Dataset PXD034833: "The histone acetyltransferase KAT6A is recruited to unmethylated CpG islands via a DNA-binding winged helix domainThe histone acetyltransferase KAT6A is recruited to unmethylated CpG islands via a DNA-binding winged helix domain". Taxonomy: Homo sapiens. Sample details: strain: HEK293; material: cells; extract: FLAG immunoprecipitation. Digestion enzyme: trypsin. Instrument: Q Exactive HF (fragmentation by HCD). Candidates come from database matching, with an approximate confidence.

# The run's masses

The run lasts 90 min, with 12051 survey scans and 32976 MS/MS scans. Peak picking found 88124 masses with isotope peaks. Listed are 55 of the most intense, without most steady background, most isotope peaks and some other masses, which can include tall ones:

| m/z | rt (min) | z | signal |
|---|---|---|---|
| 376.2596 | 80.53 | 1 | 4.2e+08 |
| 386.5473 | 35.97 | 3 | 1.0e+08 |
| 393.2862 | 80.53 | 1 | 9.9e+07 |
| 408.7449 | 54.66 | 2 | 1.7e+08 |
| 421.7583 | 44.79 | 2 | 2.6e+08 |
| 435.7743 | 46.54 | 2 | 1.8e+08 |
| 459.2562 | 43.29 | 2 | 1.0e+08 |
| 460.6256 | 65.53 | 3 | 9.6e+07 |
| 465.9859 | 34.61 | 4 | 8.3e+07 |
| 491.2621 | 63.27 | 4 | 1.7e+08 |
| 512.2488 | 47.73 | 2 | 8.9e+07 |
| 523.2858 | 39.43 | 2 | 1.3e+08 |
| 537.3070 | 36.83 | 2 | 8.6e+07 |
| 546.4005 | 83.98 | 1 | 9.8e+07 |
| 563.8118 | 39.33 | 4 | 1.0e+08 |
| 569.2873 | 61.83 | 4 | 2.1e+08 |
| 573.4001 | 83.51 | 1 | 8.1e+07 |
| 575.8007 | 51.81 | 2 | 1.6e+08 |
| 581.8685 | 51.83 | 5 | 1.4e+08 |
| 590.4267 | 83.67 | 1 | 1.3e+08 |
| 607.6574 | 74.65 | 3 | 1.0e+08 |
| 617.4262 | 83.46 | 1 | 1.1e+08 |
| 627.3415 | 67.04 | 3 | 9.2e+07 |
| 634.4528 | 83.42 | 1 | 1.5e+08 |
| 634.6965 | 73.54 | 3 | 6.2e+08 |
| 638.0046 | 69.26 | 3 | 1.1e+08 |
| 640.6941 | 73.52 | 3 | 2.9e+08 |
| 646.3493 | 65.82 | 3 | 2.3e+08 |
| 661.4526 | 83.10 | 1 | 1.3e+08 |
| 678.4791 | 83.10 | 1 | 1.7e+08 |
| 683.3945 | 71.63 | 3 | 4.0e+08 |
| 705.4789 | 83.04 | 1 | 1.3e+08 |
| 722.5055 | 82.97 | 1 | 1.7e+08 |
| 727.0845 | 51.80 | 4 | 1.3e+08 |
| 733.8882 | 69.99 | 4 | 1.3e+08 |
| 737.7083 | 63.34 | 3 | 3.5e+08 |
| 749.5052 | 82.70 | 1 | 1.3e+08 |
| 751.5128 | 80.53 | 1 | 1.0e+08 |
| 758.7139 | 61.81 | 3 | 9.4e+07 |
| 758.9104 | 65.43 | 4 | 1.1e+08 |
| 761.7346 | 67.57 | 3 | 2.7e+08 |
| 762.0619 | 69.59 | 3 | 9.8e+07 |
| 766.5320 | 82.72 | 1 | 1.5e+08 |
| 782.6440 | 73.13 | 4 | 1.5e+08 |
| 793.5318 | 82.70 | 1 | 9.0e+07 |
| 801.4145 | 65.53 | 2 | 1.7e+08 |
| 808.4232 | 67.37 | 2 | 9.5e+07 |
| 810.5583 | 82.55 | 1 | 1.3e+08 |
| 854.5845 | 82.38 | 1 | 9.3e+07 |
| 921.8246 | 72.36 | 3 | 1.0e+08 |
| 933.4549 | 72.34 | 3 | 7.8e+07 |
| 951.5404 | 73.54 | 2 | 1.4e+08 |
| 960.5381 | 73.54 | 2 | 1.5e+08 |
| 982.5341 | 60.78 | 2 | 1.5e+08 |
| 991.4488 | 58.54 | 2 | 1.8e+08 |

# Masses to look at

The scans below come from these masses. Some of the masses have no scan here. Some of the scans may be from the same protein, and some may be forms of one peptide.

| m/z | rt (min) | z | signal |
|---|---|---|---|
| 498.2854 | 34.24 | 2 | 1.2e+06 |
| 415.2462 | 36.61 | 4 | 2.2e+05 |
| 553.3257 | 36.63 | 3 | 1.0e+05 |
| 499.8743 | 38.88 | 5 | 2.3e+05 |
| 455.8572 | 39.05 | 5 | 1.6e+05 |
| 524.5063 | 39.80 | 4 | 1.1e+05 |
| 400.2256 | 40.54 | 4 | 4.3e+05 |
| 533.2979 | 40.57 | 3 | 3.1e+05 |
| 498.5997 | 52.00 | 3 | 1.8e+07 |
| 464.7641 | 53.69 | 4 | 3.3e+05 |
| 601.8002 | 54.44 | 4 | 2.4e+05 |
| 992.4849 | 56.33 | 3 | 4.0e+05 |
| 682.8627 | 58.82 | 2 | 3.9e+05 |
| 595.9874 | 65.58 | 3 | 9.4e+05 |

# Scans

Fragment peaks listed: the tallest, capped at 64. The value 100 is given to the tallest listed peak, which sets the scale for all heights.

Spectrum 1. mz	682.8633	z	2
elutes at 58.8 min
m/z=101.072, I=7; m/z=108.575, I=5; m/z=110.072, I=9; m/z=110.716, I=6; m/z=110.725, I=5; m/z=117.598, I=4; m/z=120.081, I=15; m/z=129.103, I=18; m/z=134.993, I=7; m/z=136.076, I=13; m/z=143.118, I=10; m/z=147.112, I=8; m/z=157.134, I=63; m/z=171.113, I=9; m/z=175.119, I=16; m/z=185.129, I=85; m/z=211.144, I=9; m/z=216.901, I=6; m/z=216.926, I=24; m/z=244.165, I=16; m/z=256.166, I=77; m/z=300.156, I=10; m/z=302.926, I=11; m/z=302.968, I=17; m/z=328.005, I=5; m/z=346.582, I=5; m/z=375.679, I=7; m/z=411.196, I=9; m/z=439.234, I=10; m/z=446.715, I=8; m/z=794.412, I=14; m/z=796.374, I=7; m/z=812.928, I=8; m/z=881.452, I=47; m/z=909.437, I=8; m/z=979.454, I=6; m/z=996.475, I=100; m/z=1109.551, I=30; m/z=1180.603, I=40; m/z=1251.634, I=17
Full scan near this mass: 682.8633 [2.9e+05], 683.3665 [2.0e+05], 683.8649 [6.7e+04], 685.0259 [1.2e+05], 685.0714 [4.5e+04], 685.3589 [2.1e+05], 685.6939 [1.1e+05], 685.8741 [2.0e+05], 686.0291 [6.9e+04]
Ions assigned: y1 +R 175.119, y3 +YT 439.234, y6 +LNQ 794.412, y7 +S 881.452, y8 +D 996.475, y9 +I 1109.551, y10 +A 1180.603, y11 +A 1251.634, b2 +IA 185.129, b3 +A 256.166, y8-NH3 979.454, a2 157.134, AID internal 300.156, imm. Q 101.072, imm. Y 136.076
Top hit: IAAIDSLNQYTR
Est. probability: 0.99
Other candidates: none in contention

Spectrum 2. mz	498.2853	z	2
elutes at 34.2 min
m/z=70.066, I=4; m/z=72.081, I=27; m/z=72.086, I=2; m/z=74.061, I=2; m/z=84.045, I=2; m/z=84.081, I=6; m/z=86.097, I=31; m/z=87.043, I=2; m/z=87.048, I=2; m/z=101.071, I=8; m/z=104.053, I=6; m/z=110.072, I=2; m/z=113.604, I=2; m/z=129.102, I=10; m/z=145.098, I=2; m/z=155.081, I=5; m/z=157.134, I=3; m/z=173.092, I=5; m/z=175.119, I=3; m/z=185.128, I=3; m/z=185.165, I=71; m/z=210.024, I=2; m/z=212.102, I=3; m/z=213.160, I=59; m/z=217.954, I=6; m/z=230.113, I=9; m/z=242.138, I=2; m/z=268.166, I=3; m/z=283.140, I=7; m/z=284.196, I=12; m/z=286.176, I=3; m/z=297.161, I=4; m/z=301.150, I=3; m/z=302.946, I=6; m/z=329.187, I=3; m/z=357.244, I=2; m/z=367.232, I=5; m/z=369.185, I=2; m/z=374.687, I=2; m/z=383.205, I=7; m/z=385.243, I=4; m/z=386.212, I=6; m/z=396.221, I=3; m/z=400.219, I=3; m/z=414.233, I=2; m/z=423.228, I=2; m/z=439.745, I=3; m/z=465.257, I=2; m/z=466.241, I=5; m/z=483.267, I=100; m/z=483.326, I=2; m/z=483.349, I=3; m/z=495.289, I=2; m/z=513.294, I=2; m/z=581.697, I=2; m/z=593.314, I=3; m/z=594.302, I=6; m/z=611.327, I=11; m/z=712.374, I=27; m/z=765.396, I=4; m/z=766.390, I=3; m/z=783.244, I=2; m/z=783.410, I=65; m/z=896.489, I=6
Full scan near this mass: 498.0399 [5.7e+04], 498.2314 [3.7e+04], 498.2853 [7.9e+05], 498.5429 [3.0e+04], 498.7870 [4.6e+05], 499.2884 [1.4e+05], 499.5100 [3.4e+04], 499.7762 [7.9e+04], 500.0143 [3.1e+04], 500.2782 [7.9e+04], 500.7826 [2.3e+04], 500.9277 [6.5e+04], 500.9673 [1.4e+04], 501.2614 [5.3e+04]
Ions assigned: y1 +R 175.119, y3 +PG 329.187, y4 +G 386.212, y5 +P 483.267, y5(2+) 242.138, y6 +Q 611.327, y7 +T 712.374, y8 +A 783.410, y9 +L 896.489, b2 +VL 213.160, b3 +A 284.196, b4 +T 385.243, b5 +Q 513.294, y4-NH3 369.185, y5-NH3 466.241, y6-NH3 594.302, y8-H2O 765.396, y8-NH3 766.390, y8-H2O(2+) 383.205, y9-H2O(2+) 439.745, b4-H2O 367.232, b5-H2O 495.289, a2 185.165, AT-CO internal 145.098, PG internal 155.081, LA-CO internal 157.134, AT internal 173.092, LA internal 185.128, GPG internal 212.102, TQ internal 230.113, LAT-H2O internal 268.166, QPG internal 283.140, LAT internal 286.176, ATQ internal 301.150, LATQ internal 414.233, imm. P 70.066, imm. V 72.081, imm. T 74.061, imm. Q-NH3 84.045, imm. L/I 86.097, imm. Q 101.071
Top hit: VLATQPGPGR
Est. probability: 0.99
Other candidates: none in contention

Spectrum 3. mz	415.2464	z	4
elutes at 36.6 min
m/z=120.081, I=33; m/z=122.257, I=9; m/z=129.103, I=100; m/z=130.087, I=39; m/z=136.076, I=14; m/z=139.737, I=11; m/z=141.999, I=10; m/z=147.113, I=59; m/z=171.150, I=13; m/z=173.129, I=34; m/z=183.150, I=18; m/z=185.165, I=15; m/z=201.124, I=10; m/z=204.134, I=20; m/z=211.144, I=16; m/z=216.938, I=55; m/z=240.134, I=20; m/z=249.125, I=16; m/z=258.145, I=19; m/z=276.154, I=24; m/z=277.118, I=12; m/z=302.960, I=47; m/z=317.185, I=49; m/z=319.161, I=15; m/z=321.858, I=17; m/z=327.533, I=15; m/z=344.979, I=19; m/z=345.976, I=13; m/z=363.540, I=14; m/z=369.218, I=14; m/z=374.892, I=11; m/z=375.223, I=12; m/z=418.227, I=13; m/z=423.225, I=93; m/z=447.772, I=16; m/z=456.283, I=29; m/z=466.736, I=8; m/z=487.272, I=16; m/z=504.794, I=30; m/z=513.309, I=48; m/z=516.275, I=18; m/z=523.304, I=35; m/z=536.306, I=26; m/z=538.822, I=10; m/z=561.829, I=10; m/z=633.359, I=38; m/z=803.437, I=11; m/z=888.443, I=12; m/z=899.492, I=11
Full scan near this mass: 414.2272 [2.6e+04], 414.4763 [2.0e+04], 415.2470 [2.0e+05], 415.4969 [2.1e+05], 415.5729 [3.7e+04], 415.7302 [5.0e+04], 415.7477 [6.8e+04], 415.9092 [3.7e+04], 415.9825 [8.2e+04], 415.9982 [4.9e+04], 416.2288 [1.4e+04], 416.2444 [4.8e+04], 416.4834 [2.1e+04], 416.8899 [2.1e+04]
Ions assigned: y1 +K 147.113, y2 +E 276.154, y3 +F 423.225, y4 +L 536.306, y5 +P 633.359, y5(2+) 317.185, b8(2+) 456.283, b9(2+) +N 513.309, b10(2+) +P 561.829, b10(3+) 374.892, y1-H2O 129.103, y1-NH3 130.087, y2-H2O 258.145, b2-NH3 240.134, b2-H2O(2+) 120.081, b8-NH3(2+) 447.772, b9-NH3(2+) 504.794, PL-CO internal 183.150, PL internal 211.144, FE-CO internal 249.125, FE internal 277.118, b10(3+) 13C 375.223
Top hit: KQEAKKVVNPLFEK
Est. probability: 0.90
Other candidates: none in contention

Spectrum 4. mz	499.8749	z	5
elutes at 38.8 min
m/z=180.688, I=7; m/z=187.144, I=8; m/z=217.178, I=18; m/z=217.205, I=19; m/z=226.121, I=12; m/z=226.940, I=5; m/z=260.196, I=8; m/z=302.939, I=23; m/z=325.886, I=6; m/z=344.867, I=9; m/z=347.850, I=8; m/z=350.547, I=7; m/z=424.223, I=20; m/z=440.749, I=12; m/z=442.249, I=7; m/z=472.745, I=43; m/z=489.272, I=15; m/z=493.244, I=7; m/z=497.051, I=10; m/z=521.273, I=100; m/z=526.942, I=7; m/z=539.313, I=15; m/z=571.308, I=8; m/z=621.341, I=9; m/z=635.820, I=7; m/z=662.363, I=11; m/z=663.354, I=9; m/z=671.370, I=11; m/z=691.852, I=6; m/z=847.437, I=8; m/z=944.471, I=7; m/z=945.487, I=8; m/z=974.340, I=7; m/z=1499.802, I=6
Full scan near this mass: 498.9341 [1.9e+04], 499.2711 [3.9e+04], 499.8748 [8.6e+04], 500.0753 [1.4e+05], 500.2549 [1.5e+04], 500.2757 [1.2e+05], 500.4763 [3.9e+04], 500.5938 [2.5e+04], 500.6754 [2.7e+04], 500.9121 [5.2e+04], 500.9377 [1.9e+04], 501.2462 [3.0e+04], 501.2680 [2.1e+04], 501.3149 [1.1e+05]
Ions assigned: none
Top hit: no peptide assigned

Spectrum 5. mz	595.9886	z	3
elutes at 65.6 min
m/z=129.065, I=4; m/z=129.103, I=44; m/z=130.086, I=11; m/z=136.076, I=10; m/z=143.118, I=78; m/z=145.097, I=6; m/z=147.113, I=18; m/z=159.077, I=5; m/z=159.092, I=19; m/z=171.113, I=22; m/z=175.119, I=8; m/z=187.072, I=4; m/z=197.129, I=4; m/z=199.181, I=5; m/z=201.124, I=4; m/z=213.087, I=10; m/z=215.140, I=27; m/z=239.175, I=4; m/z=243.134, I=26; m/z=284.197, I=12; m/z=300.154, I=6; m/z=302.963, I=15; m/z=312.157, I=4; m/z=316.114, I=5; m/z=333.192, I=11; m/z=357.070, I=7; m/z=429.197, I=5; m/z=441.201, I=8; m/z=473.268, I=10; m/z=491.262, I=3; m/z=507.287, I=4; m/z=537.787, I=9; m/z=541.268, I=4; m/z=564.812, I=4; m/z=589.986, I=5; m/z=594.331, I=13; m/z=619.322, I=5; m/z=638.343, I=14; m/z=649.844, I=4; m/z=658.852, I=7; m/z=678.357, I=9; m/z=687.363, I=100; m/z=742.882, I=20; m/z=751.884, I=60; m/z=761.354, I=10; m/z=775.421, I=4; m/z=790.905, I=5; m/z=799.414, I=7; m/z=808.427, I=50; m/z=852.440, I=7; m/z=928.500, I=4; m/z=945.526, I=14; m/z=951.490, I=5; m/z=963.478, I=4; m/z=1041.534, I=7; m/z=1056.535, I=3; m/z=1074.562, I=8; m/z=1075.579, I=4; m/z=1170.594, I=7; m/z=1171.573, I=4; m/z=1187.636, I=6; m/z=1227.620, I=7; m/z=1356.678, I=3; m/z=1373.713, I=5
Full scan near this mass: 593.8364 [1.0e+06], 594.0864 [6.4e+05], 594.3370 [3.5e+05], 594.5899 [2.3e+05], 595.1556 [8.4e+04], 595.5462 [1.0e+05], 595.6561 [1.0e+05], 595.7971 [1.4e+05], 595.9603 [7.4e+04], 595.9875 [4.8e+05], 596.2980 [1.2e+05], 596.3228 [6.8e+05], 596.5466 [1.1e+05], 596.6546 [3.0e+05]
Ions assigned: y1 +K 147.113, y2 +W 333.192, y4 +GT 491.262, y6 +GA 619.322, y7 +R 775.421, y9 +GI 945.526, y9(2+) 473.268, y10 +E 1074.562, y10(2+) 537.787, y11(2+) +L 594.331, y12(2+) +E 658.852, y13 +G 1373.713, y13(2+) 687.363, y14(2+) +E 751.884, y15(2+) +L 808.427, b2 +GI 171.113, b3 +L 284.197, y1-H2O 129.103, y1-NH3 130.086, y9-NH3 928.500, y12-H2O(2+) 649.844, y13-H2O(2+) 678.357, y14-H2O(2+) 742.882, y15-H2O(2+) 799.414, a2 143.118, prec-H2O(3+) 589.986, GA internal 129.065, GT internal 159.077, EG internal 187.072, LE-CO internal 215.140, LE internal 243.134, LEG internal 300.154, EGE internal 316.114, LEGE internal 429.197, imm. W 159.092
Top hit: GILEGELEGIRGAGTWK
Est. probability: 0.99
Other candidates: none in contention

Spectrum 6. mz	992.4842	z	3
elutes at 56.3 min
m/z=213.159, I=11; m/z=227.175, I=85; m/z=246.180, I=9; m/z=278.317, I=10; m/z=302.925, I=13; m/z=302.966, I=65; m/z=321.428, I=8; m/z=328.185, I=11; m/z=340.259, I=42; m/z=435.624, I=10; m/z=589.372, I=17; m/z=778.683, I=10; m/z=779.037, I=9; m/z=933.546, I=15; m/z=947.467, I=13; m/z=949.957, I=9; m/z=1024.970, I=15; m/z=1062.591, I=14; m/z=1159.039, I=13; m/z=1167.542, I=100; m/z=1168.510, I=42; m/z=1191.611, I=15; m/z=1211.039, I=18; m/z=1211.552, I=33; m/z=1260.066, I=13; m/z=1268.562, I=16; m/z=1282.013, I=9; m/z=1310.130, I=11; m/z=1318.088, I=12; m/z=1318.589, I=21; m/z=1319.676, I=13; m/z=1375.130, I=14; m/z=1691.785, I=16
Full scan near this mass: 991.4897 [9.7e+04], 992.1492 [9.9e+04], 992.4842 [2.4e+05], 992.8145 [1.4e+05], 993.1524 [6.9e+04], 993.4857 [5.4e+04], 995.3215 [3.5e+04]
Ions assigned: y2 +VK 246.180, y9 933.546, y10 +E 1062.591, y11 +E 1191.611, y12 +Q 1319.676, y15 +DEQ 1691.785, y19(2+) 1024.970, y22(2+) +PGM 1167.542, y23(2+) +S 1211.039, y24(2+) +D 1268.562, y25(2+) +V 1318.088, b2 +IL 227.175, b3 +L 340.259, y22-NH3(2+) 1159.039, y24-NH3(2+) 1260.066, LV internal 213.159, LVD internal 328.185, y25(2+) 13C 1318.589
Top hit: ILLVDSPGMGNADDEQQEEGTSSKQVVK with an M+1 precursor
Est. probability: 0.90
Other candidates: none in contention

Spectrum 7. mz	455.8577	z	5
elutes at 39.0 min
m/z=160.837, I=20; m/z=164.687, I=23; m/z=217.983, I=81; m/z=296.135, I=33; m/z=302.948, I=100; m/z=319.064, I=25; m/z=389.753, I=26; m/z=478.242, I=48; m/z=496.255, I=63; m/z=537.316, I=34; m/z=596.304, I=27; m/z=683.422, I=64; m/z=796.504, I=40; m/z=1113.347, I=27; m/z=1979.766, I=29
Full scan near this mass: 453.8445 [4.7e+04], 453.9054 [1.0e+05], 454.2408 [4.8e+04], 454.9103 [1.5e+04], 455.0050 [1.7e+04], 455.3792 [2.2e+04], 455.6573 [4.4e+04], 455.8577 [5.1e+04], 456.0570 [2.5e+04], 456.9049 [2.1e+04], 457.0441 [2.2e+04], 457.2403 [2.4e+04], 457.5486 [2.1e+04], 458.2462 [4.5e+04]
Ions assigned: y6 683.422, y7 +L 796.504, b3 +SAH 296.135, b5 +VT 496.255, y7-H2O(2+) 389.753, b5-H2O 478.242
Top hit: SAHVTVSGGTPKGEAVLGTHKLK with an M+1 precursor
Est. probability: 0.60
Other candidates: none in contention

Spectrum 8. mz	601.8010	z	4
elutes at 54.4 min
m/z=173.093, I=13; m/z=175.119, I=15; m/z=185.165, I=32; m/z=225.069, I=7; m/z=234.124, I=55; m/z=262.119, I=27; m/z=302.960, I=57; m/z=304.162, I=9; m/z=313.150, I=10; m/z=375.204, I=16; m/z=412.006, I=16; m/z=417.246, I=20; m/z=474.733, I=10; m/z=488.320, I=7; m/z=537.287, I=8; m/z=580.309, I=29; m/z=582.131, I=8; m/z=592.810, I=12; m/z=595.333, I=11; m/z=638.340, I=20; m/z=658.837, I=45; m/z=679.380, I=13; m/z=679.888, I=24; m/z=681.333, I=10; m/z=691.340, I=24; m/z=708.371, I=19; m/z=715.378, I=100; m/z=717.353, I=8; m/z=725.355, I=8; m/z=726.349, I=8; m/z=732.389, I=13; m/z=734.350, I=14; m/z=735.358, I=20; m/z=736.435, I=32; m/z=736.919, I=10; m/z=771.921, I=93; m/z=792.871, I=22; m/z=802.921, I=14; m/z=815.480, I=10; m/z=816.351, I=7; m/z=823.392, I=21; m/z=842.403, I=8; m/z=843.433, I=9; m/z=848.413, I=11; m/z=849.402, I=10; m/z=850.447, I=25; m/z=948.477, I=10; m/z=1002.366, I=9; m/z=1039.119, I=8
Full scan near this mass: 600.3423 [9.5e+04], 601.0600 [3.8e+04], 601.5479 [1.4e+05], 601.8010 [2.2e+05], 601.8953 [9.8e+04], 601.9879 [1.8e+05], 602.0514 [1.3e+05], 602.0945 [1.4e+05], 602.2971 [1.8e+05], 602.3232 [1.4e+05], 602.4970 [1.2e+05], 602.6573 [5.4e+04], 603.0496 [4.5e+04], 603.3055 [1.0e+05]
Ions assigned: y1 +R 175.119, y2 +E 304.162, y3 +I 417.246, y4 +Y 580.309, y5 +Q 708.371, y6 +D 823.392, b12(2+) 734.350, b14(2+) +ID 848.413, y5-NH3 691.340, b12-H2O(2+) 725.355
Top hit: KLHEAHFKEMESIDQYIER with an M+1 precursor
Est. probability: 0.90
Other candidates: none in contention

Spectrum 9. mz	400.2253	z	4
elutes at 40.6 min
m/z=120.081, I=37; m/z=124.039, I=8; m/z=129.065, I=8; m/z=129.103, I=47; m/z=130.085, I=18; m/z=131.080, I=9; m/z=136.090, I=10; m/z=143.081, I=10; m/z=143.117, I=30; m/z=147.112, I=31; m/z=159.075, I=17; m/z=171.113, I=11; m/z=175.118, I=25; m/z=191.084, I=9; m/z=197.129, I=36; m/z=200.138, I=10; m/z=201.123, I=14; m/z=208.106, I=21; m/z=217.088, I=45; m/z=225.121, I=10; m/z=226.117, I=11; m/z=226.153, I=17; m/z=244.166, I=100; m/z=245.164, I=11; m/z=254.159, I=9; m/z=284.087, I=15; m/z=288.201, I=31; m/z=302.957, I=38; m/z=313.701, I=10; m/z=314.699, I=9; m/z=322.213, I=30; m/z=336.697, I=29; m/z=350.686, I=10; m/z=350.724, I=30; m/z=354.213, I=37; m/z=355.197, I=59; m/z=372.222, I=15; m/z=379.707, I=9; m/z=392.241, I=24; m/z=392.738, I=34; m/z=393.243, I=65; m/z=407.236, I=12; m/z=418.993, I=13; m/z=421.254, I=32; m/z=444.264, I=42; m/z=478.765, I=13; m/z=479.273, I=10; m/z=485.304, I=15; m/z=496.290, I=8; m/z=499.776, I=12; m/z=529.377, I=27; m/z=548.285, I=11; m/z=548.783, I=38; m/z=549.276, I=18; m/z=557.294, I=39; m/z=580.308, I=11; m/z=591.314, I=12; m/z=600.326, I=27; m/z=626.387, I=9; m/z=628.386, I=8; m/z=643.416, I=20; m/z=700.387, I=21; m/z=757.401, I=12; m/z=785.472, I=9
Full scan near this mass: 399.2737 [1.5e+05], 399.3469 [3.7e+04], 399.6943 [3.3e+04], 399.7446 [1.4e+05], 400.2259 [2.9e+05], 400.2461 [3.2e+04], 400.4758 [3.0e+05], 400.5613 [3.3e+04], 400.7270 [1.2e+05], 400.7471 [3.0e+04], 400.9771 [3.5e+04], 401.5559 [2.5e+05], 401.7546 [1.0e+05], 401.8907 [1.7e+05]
Ions assigned: y1 +K 147.112, y2 +P 244.166, y3 +Q 372.222, y4 +I 485.304, y5 +D 600.326, b2 +RP 254.159, b4 +KN 496.290, b6 +FG 700.387, b7(2+) +I 407.236, b9(2+) +GQ 499.776, b10(2+) +D 557.294, y1-H2O 129.103, y1-NH3 130.085, y2-H2O 226.153, y3-H2O 354.213, y3-NH3 355.197, b4-NH3 479.273, b10-H2O(2+) 548.285, b10-NH3(2+) 548.783, imm. F 120.081
Top hit: RPKNFGIGQDIQPK
Est. probability: 0.99
Other candidates: none in contention

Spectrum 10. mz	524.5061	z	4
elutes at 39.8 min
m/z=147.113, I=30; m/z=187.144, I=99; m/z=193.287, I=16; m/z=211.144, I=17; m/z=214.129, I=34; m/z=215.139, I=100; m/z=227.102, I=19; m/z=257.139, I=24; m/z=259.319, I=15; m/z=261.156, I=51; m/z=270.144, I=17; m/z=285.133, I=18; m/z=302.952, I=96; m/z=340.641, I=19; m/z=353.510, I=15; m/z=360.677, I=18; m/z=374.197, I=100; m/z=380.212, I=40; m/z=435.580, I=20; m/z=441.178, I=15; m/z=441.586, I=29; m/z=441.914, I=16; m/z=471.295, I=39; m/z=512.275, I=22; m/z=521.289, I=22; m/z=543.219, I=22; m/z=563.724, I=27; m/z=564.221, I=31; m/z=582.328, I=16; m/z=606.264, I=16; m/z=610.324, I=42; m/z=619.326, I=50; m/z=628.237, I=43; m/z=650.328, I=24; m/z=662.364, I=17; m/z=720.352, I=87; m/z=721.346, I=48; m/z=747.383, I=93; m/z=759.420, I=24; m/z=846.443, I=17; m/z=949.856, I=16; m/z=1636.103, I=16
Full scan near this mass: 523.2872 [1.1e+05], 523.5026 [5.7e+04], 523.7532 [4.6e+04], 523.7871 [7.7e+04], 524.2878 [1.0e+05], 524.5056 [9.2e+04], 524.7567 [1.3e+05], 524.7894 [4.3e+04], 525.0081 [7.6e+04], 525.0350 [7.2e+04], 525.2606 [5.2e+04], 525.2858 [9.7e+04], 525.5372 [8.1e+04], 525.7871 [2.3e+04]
Ions assigned: y1 +K 147.113, y2 +N 261.156, y4 +PI 471.295, b2 +HF 285.133, b4 +EE 543.219, b5(2+) +H 340.641, b7(2+) +NS 441.178, b9(2+) +MN 563.724, b10(2+) +E 628.237, y5-NH3 582.328, a2 257.139, b9(2+) 13C 564.221
Top hit: HFEEHNSMNELKQPINK
Est. probability: 0.99
Other candidates: none in contention

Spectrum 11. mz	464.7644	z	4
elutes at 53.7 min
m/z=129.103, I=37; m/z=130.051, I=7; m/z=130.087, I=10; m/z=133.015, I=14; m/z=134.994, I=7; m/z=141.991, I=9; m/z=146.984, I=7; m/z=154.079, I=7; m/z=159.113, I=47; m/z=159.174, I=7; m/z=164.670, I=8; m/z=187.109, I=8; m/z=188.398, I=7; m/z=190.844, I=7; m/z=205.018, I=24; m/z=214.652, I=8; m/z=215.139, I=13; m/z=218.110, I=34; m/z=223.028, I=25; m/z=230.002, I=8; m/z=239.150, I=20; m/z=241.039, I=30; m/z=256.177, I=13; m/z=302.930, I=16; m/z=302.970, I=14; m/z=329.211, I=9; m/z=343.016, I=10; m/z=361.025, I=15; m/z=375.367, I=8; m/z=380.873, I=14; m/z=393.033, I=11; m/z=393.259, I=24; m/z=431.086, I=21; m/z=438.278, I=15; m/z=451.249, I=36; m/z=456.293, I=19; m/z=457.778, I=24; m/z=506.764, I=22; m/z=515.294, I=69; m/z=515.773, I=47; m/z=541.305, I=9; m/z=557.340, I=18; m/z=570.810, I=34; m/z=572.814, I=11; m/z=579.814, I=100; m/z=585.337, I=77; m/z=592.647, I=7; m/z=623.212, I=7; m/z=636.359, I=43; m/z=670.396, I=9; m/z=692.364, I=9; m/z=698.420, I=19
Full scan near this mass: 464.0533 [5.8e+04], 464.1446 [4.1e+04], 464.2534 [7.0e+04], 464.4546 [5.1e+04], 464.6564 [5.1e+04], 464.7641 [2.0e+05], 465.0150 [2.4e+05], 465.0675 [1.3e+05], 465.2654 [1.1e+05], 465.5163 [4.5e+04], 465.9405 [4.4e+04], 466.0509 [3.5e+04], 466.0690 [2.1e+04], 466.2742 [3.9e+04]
Ions assigned: y6(2+) 393.259, y7(2+) +E 457.778, y8(2+) +D 515.294, y9(2+) +E 579.814, y10(2+) +L 636.359, b2 +VR 256.177, b4 +VT 456.293, b5 +E 585.337, b6 +L 698.420, y1-H2O 129.103, y1-NH3 130.087, y9-H2O(2+) 570.810, y11-NH3(2+) 692.364, b2-NH3 239.150, b4-H2O 438.278, a5 557.340
Top hit: VRVTELEDEVRNLRK
Est. probability: 0.99
Other candidates: none in contention

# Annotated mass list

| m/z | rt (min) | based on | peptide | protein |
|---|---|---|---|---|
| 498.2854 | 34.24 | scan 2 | VLATQPGPGR | RRP12 |
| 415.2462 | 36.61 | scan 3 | KQEAKKVVNPLFEK | RPL7A |
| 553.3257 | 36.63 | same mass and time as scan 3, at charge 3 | KQEAKKVVNPLFEK | RPL7A |
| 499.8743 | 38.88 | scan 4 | unlabelled | - |
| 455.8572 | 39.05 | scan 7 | SAHVTVSGGTPKGEAVLGTHKLK with an M+1 precursor (uncertain) | NUSAP1, if the peptide is right |
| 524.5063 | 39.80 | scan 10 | HFEEHNSMNELKQPINK | a variant or close relative of NUSAP1 |
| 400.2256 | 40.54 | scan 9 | RPKNFGIGQDIQPK | RPL7A |
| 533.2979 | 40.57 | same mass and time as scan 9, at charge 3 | RPKNFGIGQDIQPK | RPL7A |
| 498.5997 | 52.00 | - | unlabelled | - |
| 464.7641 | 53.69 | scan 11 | VRVTELEDEVRNLRK | WDR18 |
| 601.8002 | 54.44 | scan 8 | KLHEAHFKEMESIDQYIER with an M+1 precursor | NUSAP1 |
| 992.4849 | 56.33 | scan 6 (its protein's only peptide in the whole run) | ILLVDSPGMGNADDEQQEEGTSSKQVVK with an M+1 precursor | GTF3C4 (rests on one peptide) |
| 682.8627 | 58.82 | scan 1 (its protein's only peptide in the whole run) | IAAIDSLNQYTR | KYAT3 (rests on one peptide) |
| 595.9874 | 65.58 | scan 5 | GILEGELEGIRGAGTWK | GCAT |

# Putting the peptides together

- Scans 3 and 9: 2 peptides of Large ribosomal subunit protein eL8 (RPL7A, P62424). These scans cover residues 21-48 of its 266 residues.
- Scans 8 and 10: 2 peptides of Nucleolar and spindle-associated protein 1 (NUSAP1, Q9BXS6) or of its close relatives. Scan 7 may belong here too.